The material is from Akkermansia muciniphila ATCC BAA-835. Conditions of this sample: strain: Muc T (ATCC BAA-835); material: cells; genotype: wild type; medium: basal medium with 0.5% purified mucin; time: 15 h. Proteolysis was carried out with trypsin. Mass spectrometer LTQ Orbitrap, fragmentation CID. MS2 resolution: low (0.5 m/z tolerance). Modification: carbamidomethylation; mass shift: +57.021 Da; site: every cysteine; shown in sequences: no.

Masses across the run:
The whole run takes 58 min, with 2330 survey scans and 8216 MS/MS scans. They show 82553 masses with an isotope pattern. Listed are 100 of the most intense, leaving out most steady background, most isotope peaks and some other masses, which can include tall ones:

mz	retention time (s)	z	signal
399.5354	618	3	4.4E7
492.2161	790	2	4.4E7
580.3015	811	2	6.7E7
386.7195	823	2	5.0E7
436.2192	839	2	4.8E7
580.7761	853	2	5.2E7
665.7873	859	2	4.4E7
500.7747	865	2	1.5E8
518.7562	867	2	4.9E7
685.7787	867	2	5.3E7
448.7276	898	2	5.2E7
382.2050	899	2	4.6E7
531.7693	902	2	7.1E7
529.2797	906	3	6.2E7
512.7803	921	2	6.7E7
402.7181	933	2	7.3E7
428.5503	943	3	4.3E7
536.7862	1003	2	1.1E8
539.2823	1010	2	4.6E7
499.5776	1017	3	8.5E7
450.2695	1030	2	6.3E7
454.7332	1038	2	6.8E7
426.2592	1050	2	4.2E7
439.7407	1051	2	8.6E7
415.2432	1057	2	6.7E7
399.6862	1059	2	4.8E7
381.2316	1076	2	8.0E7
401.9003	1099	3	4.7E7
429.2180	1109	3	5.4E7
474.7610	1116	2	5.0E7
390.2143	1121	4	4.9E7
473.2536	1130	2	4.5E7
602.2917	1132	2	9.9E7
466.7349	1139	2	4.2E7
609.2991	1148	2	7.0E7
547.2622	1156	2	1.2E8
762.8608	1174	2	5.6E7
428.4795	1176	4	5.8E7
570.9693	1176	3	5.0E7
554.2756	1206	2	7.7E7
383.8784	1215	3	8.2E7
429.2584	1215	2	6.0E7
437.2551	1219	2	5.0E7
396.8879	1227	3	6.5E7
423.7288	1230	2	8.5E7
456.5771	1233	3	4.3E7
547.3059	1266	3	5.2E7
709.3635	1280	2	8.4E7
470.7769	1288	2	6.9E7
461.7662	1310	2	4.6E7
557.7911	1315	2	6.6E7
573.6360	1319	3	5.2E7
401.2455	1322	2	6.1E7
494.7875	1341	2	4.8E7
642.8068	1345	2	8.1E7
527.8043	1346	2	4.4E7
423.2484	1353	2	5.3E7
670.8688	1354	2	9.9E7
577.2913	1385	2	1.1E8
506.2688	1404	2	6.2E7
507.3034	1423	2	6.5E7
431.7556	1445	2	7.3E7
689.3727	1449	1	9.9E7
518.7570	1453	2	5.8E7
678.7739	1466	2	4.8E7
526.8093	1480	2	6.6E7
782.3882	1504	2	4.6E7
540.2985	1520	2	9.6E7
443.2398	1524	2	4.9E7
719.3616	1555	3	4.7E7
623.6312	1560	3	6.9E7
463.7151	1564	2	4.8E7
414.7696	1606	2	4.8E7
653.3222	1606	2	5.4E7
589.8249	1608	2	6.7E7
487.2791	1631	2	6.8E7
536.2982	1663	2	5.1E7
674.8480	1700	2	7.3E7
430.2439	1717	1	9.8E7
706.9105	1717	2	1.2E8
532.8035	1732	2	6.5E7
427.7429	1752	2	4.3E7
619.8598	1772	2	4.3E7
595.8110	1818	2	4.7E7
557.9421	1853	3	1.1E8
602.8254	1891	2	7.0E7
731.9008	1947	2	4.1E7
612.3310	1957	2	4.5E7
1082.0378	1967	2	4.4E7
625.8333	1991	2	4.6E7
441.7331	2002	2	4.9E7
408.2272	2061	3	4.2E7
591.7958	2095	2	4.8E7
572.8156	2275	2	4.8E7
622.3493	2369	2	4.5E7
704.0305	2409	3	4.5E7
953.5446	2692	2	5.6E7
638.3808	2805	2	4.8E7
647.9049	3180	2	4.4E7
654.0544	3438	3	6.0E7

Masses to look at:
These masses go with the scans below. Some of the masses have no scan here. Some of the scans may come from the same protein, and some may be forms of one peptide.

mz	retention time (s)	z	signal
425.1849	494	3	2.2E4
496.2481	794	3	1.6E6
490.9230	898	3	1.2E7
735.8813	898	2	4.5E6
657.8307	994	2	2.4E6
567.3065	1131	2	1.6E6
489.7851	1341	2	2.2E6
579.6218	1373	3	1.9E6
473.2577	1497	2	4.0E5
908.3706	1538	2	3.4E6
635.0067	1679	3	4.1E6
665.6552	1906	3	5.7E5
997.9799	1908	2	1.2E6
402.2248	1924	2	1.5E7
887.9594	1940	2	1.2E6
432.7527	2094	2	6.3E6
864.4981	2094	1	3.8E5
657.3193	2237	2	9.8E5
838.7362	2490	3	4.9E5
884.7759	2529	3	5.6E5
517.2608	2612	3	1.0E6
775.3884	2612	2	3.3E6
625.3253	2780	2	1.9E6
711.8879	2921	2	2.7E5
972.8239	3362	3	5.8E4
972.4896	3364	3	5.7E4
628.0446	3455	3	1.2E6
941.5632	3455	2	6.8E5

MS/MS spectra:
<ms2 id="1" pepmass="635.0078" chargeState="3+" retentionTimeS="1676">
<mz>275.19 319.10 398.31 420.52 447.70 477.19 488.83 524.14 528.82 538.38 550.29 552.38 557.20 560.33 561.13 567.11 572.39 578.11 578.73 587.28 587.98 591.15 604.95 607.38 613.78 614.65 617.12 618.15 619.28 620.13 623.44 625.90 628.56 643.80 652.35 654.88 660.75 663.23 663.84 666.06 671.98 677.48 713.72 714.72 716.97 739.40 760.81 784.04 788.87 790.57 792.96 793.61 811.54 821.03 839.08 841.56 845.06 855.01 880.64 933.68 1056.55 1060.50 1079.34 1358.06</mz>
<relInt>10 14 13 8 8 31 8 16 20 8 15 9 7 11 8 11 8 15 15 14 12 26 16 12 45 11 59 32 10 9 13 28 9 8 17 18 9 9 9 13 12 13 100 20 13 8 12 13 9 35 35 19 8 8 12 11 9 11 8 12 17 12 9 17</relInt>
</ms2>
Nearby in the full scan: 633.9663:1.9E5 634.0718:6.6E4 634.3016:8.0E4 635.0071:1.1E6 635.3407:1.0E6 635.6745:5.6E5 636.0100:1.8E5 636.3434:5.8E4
What it could be:
1) KNGLEFAPQAVAVTGTGSR: 99%
Source protein: Glucose-6-phosphate isomerase (pgi, B2UNS2)
Peak annotations: 319.10: y3, 477.19: y5, 524.14: y11++ or b5-H2O, 528.82: b10++, 560.33: y6-H2O, 572.39: y12++, 578.73: b11++, 604.95: b12-H2O++, 613.78: b12++, 663.23: b13++, 677.48: y7, 713.72: b14++, 784.04: b16-H2O++, 792.96: b16++, 1056.55: b10

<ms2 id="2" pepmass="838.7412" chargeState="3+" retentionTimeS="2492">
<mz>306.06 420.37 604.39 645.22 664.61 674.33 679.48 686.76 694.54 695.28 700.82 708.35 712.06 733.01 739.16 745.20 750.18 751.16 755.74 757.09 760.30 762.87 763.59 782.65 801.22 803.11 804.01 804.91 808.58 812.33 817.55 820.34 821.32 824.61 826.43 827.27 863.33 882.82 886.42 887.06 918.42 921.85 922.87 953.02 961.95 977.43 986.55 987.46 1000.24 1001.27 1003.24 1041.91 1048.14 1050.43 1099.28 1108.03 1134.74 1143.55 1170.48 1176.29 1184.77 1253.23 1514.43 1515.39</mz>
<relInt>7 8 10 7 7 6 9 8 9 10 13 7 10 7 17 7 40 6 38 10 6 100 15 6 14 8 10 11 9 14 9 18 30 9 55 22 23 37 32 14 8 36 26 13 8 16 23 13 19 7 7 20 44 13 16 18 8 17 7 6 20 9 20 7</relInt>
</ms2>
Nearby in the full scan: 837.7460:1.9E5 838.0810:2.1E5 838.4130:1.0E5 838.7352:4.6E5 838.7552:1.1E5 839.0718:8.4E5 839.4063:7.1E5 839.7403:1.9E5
What it could be:
1) LDADQEAVYHCLVHIASGDSSVK: 99%
Source protein: Glucose-6-phosphate isomerase (pgi, B2UNS2)
Peak annotations: 686.76: y13++, 700.82: y19+++, 708.35: b12++, 739.16: y20+++, 750.18: y8, 751.16: y8 M+1, 755.74: y14++, 762.87: y21+++, 801.22: y22+++, 826.43: b14++, 863.33: y9, 882.82: b15++, 886.42: y16++, 918.42: b16++, 921.85: y17++, 961.95: b17++, 977.43: y18-H2O++, 986.55: y18++, 1000.24: y10, 1001.27: y10 M+1, 1048.14: b19++, 1050.43: y19++, 1108.03: y20++, 1134.74: b21++, 1143.55: y21++, 1184.77: b22++, 1514.43: b13, 1515.39: b13 M+1

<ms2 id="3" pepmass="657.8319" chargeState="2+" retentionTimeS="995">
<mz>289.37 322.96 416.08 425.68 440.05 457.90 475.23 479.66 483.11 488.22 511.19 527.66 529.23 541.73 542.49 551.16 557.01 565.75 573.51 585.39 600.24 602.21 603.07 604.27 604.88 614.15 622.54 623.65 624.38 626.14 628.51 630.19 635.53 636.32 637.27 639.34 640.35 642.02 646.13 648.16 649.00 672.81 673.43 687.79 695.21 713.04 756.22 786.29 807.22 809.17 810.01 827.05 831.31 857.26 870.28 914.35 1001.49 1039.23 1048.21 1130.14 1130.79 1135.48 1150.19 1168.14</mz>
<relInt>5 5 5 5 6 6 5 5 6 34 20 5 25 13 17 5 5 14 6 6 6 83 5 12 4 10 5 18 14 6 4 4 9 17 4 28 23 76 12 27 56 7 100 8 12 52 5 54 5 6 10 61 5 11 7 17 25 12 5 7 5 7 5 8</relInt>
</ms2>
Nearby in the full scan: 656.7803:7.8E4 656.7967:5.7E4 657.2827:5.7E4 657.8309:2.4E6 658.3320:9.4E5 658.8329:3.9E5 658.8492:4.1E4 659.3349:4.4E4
What it could be:
1) ALESGAIANPDEK: 99%
Source protein: Glucose-6-phosphate isomerase (pgi, B2UNS2)
Peak annotations: 440.05: b5-H2O, 488.22: y4, 511.19: b6-H2O, 529.23: b6, 565.75: y11++, 602.21: y5, 603.07: y5 M+1, 624.38: b7-H2O, 642.02: b7, 649.00: p-H2O++, 673.43: y6, 695.21: b8-H2O, 713.04: b8, 786.29: y7, 827.05: b9, 857.26: y8, 914.35: y9, 1001.49: y10, 1039.23: b11

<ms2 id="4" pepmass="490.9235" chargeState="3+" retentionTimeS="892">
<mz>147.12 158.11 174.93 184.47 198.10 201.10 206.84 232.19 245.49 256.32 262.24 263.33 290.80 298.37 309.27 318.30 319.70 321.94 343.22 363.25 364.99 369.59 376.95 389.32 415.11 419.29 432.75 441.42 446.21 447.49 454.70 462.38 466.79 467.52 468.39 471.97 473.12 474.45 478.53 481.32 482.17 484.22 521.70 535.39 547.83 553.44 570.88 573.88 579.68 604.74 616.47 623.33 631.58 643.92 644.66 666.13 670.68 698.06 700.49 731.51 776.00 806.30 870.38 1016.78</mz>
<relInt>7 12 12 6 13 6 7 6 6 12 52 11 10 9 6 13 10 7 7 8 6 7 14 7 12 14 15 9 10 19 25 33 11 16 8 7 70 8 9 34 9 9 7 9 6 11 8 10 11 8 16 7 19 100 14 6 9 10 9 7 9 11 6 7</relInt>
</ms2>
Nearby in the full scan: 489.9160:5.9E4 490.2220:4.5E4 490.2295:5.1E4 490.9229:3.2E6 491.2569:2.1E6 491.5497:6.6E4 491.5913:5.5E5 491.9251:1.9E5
What it could be:
1) ALESGAIANPDEKR: 99%
Source protein: Glucose-6-phosphate isomerase (pgi, B2UNS2)
Peak annotations: 174.93: y1, 321.94: b7++, 467.52: y13+++, 471.97: y8++, 579.68: y11++, 643.92: y12++, 700.49: y13++

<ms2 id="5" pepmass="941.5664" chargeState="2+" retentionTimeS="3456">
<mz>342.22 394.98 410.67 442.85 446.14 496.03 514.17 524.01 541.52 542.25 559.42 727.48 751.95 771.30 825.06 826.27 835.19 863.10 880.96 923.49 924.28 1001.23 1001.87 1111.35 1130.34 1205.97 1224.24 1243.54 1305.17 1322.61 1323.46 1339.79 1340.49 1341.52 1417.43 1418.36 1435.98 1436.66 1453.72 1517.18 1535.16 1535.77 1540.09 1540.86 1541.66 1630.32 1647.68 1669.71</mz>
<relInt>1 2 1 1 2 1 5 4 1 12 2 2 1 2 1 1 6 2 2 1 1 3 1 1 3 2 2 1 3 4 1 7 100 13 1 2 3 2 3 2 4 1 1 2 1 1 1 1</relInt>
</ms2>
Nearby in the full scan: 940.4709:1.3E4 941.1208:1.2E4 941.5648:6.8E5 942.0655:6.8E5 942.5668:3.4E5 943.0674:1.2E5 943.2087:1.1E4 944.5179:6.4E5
What it could be:
1) VLESLPLEETLVIVISK: 99%
Source protein: Glucose-6-phosphate isomerase (pgi, B2UNS2)
Peak annotations: 446.14: y4, 514.17: a5, 524.01: b5-H2O, 542.25: b5, 559.42: y5, 835.19: y15++, 1001.23: y9, 1130.34: y10, 1322.61: y12-H2O, 1340.49: y12, 1341.52: y12 M+1, 1453.72: y13, 1535.77: b14

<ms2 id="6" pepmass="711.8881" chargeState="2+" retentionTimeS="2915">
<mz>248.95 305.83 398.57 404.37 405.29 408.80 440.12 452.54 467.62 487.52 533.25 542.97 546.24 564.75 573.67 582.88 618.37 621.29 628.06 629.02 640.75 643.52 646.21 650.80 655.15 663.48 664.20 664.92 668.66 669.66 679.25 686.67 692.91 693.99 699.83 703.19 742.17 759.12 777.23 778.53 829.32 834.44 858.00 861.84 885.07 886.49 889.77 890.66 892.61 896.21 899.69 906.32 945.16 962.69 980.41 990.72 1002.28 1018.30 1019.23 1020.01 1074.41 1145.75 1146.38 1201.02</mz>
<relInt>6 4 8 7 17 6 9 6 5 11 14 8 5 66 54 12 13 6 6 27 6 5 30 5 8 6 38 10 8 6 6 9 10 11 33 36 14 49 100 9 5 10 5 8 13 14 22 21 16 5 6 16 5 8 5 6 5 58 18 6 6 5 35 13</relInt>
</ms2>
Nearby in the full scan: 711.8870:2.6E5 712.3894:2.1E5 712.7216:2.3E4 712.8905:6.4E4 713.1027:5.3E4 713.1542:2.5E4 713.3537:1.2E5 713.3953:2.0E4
What it could be:
1) YLQQLIMESLGK: 99%
Source protein: Glucose-6-phosphate isomerase (pgi, B2UNS2)
Peak annotations: 248.95: a2, 405.29: b3, 533.25: y5 or b4, 573.67: y10++, 618.37: a5, 629.02: b5-NH3, 646.21: b5, 664.20: y6, 703.19: p-H2O++, 742.17: b6-NH3, 759.12: b6, 777.23: y7, 1002.28: b8-NH3, 1018.30: y9, 1019.23: y9 M+1, 1146.38: y10

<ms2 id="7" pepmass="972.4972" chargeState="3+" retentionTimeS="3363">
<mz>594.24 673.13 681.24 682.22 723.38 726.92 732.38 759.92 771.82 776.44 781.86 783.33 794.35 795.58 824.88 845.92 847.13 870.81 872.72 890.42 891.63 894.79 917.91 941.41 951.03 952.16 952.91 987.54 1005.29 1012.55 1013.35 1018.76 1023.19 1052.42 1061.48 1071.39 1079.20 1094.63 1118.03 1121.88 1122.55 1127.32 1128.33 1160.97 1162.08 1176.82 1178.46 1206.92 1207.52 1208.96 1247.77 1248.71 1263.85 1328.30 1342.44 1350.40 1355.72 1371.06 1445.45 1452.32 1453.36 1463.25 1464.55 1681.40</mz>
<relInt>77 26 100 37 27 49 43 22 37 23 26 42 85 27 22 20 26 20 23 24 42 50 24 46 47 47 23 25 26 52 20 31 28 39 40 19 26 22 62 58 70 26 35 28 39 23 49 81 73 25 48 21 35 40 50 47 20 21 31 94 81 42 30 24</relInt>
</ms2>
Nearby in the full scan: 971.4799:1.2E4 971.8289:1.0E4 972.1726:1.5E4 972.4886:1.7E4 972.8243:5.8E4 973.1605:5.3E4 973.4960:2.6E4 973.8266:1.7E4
What it could be:
1) YPELGISLDFSKLPLDDAFLSSM[Oxidation]QGR: 90%
Source protein: Glucose-6-phosphate isomerase (pgi, B2UNS2)
Peak annotations: 594.24: y5, 681.24: y6, 682.22: y6 M+1, 723.38: b13-H2O++, 726.92: y13++, 732.38: b13++, 783.33: y14++, 794.35: y7, 894.79: b16++, 941.41: y8, 952.91: b17++, 1012.55: y9, 1061.48: b19++, 1118.03: b20++, 1122.55: y20++, 1162.08: b21++, 1178.46: y21++, 1206.92: y22++, 1263.85: y23++, 1328.30: y24++, 1342.44: b24++, 1355.72: y12, 1371.06: b25++

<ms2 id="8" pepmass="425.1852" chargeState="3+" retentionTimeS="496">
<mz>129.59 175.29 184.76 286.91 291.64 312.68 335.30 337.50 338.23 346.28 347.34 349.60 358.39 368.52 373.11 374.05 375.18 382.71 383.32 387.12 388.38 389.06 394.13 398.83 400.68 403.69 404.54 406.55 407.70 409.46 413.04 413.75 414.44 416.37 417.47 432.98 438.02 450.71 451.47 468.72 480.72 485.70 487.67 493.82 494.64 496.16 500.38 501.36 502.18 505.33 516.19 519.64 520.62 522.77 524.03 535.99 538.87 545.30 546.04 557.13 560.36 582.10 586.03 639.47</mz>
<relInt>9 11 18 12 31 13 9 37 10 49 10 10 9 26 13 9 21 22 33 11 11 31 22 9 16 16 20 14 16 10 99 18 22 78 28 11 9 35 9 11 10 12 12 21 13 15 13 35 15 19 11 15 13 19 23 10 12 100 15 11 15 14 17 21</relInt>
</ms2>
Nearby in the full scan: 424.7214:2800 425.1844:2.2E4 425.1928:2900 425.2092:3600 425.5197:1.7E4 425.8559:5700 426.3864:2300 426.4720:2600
What it could be:
1) EIHSAPGCSCR: 95%
Source protein: mannose-1-phosphate guanylyltransferase (Amuc_1192, B2URD2)
Peak annotations: 175.29: y1, 291.64: y4++, 335.30: y2, 516.19: y9++, 582.10: y4

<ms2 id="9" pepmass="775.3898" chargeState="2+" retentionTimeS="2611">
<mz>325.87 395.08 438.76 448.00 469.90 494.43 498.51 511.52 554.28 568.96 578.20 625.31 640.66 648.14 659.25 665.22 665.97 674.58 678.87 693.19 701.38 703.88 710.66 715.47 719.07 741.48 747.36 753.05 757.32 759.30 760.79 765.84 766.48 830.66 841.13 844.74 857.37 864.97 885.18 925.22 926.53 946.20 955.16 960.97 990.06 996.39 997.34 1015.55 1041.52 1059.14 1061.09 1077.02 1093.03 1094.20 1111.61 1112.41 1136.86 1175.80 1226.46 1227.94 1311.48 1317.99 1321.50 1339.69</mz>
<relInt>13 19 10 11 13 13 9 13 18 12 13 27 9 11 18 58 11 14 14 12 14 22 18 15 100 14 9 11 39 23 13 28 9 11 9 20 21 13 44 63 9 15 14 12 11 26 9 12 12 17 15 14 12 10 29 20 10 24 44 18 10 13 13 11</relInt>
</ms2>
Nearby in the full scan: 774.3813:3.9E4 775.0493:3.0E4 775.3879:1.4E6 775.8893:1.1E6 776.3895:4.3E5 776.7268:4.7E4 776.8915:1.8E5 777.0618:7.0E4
What it could be:
1) LPLDDAFLSSMQGR: 99%
Source protein: Glucose-6-phosphate isomerase (pgi, B2UNS2)
Peak annotations: 554.28: b5, 578.20: y5, 625.31: b6, 648.14: y6-NH3, 665.22: y6, 719.07: y13++, 766.48: p-H2O++, 885.18: b8, 925.22: y8, 996.39: y9, 997.34: y9 M+1, 1041.52: b10-H2O, 1111.61: y10, 1226.46: y11, 1321.50: y12-H2O, 1339.69: y12

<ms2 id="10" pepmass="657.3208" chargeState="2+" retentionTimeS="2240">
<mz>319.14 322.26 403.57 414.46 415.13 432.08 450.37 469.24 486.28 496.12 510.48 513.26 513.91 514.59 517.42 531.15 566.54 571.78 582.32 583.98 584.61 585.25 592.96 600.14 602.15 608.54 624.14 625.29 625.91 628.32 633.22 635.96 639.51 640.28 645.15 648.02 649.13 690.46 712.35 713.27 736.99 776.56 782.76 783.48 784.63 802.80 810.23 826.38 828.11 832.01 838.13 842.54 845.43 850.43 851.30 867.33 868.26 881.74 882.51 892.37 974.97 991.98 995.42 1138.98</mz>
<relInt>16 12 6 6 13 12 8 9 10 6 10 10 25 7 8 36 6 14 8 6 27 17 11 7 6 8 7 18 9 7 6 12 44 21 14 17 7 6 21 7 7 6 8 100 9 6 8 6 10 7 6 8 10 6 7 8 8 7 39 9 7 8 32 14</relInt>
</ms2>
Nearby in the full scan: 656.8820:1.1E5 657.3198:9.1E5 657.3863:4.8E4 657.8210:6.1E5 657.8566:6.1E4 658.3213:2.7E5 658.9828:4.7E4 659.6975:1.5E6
What it could be:
1) NGM[Oxidation]LVAQDFFR: 99%
Source protein: Glucose-6-phosphate isomerase (pgi, B2UNS2)
Peak annotations: 319.14: b3, 322.26: y2, 415.13: b4-NH3, 432.08: b4, 469.24: y3, 513.26: b5-H2O, 531.15: b5, 571.78: y9++, 585.25: b6-NH3, 712.35: y5, 783.48: y6, 784.63: y6 M+1, 845.43: b8, 882.51: y7, 995.42: y8

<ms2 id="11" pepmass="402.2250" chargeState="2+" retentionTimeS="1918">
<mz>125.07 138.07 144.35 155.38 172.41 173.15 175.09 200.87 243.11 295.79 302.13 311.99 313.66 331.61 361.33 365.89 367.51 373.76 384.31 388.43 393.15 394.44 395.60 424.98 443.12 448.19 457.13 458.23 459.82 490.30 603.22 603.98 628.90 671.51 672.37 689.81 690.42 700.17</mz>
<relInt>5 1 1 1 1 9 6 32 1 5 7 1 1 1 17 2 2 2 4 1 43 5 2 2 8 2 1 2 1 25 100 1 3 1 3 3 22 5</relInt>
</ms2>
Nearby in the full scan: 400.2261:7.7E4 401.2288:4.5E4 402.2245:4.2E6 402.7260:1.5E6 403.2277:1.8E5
What it could be:
1) LSGNAVSR: 45%
Source protein: Proton-translocating NADH-quinone oxidoreductase, chain L (Amuc_1606, B2ULN9), if the peptide is right
Peak annotations: 173.15: a2, 175.09: y1, 200.87: b2, 302.13: y6++, 361.33: y3, 393.15: p-H2O++, 443.12: b5, 603.22: y6, 672.37: y7-H2O, 690.42: y7

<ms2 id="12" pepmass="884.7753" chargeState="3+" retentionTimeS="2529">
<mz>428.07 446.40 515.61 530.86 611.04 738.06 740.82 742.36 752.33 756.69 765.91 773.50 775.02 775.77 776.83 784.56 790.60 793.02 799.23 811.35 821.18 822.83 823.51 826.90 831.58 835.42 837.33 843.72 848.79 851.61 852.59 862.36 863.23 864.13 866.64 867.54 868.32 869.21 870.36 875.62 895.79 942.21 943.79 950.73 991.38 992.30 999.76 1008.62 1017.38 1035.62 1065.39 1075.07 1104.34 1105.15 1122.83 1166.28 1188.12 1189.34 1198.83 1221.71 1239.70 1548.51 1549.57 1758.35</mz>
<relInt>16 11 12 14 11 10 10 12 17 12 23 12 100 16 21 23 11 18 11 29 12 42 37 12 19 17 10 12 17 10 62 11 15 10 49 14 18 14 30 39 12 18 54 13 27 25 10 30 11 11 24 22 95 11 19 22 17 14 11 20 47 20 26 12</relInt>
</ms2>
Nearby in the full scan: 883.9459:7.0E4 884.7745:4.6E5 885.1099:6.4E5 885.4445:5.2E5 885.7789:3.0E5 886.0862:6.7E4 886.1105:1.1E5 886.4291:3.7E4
What it could be:
1) AADPHGVMLVIPSDQLIQDQDSFR: 90%
Source protein: mannose-1-phosphate guanylyltransferase (Amuc_1192, B2URD2)
Peak annotations: 775.02: y13++, 799.23: y21+++, 822.83: b16++, 831.58: y14++ or y22-H2O+++, 870.36: b17-H2O++, 943.79: b18++, 991.38: b10, 1065.39: b20++, 1104.34: b11, 1105.15: b11 M+1, 1122.83: b21++, 1166.28: b22++, 1239.70: b23++, 1548.51: y13

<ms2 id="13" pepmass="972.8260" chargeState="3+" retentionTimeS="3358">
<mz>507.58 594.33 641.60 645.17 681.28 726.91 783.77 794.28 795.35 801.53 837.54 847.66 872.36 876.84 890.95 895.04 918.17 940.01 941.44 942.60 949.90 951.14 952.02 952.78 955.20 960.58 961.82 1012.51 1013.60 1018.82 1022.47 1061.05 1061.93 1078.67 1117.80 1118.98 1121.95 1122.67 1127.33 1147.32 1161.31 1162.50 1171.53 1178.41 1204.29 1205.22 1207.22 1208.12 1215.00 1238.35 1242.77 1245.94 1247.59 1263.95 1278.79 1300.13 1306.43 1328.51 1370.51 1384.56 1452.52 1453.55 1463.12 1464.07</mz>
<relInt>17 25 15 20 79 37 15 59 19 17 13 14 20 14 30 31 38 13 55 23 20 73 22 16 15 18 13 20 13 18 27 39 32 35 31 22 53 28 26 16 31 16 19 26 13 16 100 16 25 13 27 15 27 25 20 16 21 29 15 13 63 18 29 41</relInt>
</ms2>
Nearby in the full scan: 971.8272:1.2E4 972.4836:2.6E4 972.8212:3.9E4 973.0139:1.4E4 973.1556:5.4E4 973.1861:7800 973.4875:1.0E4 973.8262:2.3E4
What it could be:
1) YPELGISLDFSKLPLDDAFLSSM[Oxidation]QGR isolated at M+1: 99%
Source protein: Glucose-6-phosphate isomerase (pgi, B2UNS2)
Peak annotations: 594.33: y5, 681.28: y6, 726.91: y13++, 783.77: y14++, 794.28: y7, 795.35: y7 M+1, 837.54: b15++, 847.66: y15++, 890.95: y16++, 895.04: b16++, 918.17: y25+++, 941.44: y8, 942.60: y8 M+1, 1012.51: y9, 1013.60: y9 M+1, 1022.47: y18++, 1078.67: y19++, 1121.95: y20++, 1127.33: y10, 1161.31: b21++, 1205.22: b22++, 1207.22: y22++, 1263.95: y23++, 1278.79: b23++, 1328.51: y24++, 1452.52: y13, 1453.55: y13 M+1

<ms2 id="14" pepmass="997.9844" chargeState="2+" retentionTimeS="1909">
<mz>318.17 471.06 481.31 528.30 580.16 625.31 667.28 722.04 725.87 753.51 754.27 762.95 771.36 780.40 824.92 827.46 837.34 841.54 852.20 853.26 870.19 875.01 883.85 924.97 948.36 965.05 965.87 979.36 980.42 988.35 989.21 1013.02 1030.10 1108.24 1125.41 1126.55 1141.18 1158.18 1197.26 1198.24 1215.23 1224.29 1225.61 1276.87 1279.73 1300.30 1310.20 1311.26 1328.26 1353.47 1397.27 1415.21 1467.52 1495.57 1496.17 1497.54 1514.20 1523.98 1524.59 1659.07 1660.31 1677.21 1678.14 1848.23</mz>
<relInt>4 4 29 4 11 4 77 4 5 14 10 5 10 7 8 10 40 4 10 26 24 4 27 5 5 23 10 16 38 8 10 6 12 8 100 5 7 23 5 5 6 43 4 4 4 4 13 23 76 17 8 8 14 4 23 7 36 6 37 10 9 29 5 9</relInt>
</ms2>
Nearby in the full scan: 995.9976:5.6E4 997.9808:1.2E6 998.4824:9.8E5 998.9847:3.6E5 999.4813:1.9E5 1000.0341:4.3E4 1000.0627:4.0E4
What it could be:
1) LDLEGNEVCQGISVYGNK: 99%
Source protein: Glucose-6-phosphate isomerase (pgi, B2UNS2)
Peak annotations: 318.17: y3, 471.06: b4, 481.31: y4, 528.30: b5, 580.16: y5, 625.31: b6-NH3, 667.28: y6, 762.95: y14++, 771.36: b7, 780.40: y7, 827.46: y15++, 837.34: y8, 852.20: b8-H2O, 853.26: b8-NH3, 870.19: b8, 883.85: y16++, 948.36: y9-NH3, 965.05: y9, 965.87: y9 M+1, 1030.10: b9, 1108.24: y10-NH3, 1125.41: y10, 1126.55: y10 M+1, 1141.18: b10-NH3, 1158.18: b10, 1197.26: b11-H2O, 1215.23: b11, 1224.29: y11, 1311.26: b12-NH3, 1328.26: b12, 1353.47: y12, 1467.52: y13, 1497.54: b14-NH3, 1524.59: y14

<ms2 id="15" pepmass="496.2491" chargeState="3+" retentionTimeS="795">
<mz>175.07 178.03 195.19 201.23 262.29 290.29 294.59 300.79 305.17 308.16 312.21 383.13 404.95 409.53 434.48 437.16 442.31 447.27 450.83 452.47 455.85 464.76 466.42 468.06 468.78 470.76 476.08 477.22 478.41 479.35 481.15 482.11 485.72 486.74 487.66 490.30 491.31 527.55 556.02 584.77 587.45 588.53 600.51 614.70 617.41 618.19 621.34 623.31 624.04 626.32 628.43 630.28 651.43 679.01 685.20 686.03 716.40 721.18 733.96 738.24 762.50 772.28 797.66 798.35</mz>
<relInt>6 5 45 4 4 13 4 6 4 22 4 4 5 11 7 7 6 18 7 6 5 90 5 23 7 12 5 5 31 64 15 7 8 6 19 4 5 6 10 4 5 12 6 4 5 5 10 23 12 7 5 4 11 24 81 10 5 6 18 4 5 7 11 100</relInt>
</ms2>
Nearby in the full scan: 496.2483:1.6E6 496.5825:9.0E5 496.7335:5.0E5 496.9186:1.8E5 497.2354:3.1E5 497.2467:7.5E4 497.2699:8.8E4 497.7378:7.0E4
What it could be: not identified

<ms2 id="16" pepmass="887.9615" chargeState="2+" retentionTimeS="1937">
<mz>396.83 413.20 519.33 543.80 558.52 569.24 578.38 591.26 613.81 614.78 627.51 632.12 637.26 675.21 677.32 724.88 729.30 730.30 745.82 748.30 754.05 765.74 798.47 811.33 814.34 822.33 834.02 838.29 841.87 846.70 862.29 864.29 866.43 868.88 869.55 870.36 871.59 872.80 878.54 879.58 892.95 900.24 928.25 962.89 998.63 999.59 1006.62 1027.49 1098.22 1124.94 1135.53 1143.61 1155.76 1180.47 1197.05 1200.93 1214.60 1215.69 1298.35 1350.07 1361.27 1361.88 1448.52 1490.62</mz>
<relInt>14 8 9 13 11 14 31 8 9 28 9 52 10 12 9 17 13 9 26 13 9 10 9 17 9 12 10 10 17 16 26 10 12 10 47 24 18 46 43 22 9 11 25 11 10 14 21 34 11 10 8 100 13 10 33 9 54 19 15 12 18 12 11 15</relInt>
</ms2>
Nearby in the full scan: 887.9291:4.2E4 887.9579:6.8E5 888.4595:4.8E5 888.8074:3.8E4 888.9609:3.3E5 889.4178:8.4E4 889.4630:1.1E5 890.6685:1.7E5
What it could be:
1) NGLEFAPQAVAVTGTGSR: 99%
Source protein: Glucose-6-phosphate isomerase (pgi, B2UNS2)
Peak annotations: 578.38: y6, 632.12: b6, 677.32: y7, 729.30: b7, 745.82: y15++, 748.30: y8, 878.54: p-H2O++, 928.25: b9, 1027.49: b10, 1143.61: y12, 1180.47: b12-NH3, 1214.60: y13, 1215.69: y13 M+1, 1298.35: b13, 1490.62: y15

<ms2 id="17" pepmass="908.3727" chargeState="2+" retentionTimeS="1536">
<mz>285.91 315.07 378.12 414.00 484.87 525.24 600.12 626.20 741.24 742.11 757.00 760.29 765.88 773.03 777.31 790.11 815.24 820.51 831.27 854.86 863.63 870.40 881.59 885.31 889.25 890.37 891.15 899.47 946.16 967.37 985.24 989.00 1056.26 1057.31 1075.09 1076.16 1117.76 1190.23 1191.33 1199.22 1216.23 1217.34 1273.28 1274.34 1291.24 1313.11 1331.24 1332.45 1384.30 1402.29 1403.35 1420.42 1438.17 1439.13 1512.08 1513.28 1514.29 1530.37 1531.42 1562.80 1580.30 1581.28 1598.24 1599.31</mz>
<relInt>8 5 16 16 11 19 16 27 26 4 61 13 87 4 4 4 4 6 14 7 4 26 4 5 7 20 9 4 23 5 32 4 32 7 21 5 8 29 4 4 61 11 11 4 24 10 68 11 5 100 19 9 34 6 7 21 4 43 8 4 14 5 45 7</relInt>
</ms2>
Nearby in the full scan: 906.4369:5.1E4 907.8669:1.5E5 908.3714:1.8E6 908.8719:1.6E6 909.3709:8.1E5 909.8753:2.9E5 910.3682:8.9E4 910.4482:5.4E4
What it could be:
1) WVQADCADEDTFCKA: 99%
Source protein: Glucose-6-phosphate isomerase (pgi, B2UNS2)
Peak annotations: 285.91: b2, 378.12: y3, 414.00: b3, 525.24: y4, 600.12: b5, 626.20: y5, 741.24: y6, 760.29: b6, 765.88: y13++, 815.24: y14++, 831.27: b7, 863.63: b14++, 946.16: b8, 985.24: y8, 1056.26: y9, 1075.09: b9, 1076.16: b9 M+1, 1190.23: b10, 1191.33: b10 M+1, 1199.22: y10-NH3, 1216.23: y10, 1217.34: y10 M+1, 1273.28: b11-H2O, 1291.24: b11, 1331.24: y11, 1384.30: y12-H2O, 1402.29: y12, 1403.35: y12 M+1, 1420.42: b12-H2O, 1438.17: b12, 1439.13: b12 M+1, 1513.28: y13-NH3, 1514.29: y13-NH3 M+1, 1530.37: y13, 1531.42: y13 M+1, 1580.30: b13-H2O, 1598.24: b13, 1599.31: b13 M+1

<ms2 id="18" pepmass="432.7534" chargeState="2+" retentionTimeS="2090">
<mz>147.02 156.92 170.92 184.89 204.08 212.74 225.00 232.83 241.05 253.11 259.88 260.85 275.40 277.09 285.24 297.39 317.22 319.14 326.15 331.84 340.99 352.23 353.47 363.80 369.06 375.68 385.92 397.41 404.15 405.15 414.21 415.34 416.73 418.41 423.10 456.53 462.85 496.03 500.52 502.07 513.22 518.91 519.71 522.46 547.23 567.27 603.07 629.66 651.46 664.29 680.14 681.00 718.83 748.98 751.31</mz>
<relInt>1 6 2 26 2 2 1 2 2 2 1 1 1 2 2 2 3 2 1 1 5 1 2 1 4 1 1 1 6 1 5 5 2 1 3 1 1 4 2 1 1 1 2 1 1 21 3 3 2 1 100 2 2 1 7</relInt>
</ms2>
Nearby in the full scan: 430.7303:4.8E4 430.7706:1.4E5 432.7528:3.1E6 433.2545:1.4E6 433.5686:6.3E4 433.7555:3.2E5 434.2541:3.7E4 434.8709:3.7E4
What it could be:
1) LALAWYK: 95%
Source protein: Glucose-6-phosphate isomerase (pgi, B2UNS2)
Peak annotations: 156.92: a2, 184.89: b2, 369.06: b4, 496.03: y3, 567.27: y4, 680.14: y5, 681.00: y5 M+1, 751.31: y6

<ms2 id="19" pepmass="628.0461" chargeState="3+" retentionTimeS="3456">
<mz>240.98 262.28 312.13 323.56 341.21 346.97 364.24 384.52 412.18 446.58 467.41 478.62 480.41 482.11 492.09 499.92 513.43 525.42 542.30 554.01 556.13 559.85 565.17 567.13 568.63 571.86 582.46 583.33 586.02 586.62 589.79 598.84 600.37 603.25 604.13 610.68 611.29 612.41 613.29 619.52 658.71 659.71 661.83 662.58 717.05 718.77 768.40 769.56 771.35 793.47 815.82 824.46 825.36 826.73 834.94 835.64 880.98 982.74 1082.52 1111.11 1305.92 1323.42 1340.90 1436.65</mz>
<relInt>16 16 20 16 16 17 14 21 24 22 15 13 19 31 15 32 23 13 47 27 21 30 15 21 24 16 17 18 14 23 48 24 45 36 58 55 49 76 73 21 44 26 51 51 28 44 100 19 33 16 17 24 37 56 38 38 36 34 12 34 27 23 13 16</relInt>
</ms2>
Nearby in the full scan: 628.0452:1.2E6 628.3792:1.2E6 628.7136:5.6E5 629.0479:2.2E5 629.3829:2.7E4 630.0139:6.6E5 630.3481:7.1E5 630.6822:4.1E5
Same neutral mass as scan 5, in a different charge state and at about the same time. The peaks in common include scan 5's b5, y12 and y15++.
What it could be:
1) VLESLPLEETLVIVISK: 90%
Source protein: Glucose-6-phosphate isomerase (pgi, B2UNS2)
Peak annotations: 346.97: y3, 542.30: b5, 658.71: y6, 718.77: b13++, 768.40: b14++, 771.35: y7 or y14++, 825.36: b15++, 835.64: y15++, 1340.90: y12, 1436.65: b13

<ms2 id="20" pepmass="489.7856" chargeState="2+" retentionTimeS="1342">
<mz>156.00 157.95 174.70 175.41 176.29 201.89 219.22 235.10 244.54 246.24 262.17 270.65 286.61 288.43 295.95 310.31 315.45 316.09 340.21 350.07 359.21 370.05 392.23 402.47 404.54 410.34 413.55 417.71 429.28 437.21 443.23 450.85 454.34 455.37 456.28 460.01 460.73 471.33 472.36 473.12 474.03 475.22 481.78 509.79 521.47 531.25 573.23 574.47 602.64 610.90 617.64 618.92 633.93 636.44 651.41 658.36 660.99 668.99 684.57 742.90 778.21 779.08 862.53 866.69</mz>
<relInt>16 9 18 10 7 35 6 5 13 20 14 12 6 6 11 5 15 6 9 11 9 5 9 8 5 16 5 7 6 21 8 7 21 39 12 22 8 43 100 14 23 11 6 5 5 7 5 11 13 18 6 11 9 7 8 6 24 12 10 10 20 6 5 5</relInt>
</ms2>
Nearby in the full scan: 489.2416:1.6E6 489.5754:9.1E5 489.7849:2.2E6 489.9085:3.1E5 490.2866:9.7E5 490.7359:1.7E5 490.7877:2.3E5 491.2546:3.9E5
What it could be: none found

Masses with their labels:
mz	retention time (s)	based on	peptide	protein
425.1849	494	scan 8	EIHSAPGCSCR	mannose-1-phosphate guanylyltransferase (B2URD2)
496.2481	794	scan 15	unknown	-
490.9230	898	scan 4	ALESGAIANPDEKR	pgi
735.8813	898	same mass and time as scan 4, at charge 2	ALESGAIANPDEKR	pgi
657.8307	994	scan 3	ALESGAIANPDEK	pgi
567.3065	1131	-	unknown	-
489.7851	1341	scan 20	unknown	-
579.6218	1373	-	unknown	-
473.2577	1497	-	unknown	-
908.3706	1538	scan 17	WVQADCADEDTFCKA	pgi
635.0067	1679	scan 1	KNGLEFAPQAVAVTGTGSR	pgi
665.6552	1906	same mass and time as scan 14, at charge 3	LDLEGNEVCQGISVYGNK	pgi
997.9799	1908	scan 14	LDLEGNEVCQGISVYGNK	pgi
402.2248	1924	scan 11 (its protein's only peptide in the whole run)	LSGNAVSR (only a guess)	Proton-translocating NADH-quinone oxidoreductase, chain L (B2ULN9), if the peptide is right (rests on one peptide)
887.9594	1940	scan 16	NGLEFAPQAVAVTGTGSR	pgi
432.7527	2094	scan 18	LALAWYK	pgi
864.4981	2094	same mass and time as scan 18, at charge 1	LALAWYK	pgi
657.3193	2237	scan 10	NGM[Oxidation]LVAQDFFR	pgi
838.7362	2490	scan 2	LDADQEAVYHCLVHIASGDSSVK	pgi
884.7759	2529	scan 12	AADPHGVMLVIPSDQLIQDQDSFR	mannose-1-phosphate guanylyltransferase (B2URD2)
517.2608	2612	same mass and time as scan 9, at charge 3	LPLDDAFLSSMQGR	pgi
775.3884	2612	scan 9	LPLDDAFLSSMQGR	pgi
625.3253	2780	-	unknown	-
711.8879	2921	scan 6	YLQQLIMESLGK	pgi
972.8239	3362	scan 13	YPELGISLDFSKLPLDDAFLSSM[Oxidation]QGR isolated at M+1	pgi
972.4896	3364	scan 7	YPELGISLDFSKLPLDDAFLSSM[Oxidation]QGR	pgi
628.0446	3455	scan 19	VLESLPLEETLVIVISK	pgi
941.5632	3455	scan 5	VLESLPLEETLVIVISK	pgi

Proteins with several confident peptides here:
- Scans 1, 2, 3, 4, 5, 6, 7, 9, 10, 13, 14, 16, 17, 18 and 19: 13 peptides of Glucose-6-phosphate isomerase (pgi, B2UNS2). These scans cover residues 14-39, 49-62, 154-170, 179-208, 277-283, 308-319, 321-338 and 478-515 of its 515 residues.
- Scans 8 and 12: 2 peptides of mannose-1-phosphate guanylyltransferase (Amuc_1192, B2URD2). These scans cover residues 100-123 and 161-171 of its 352 residues.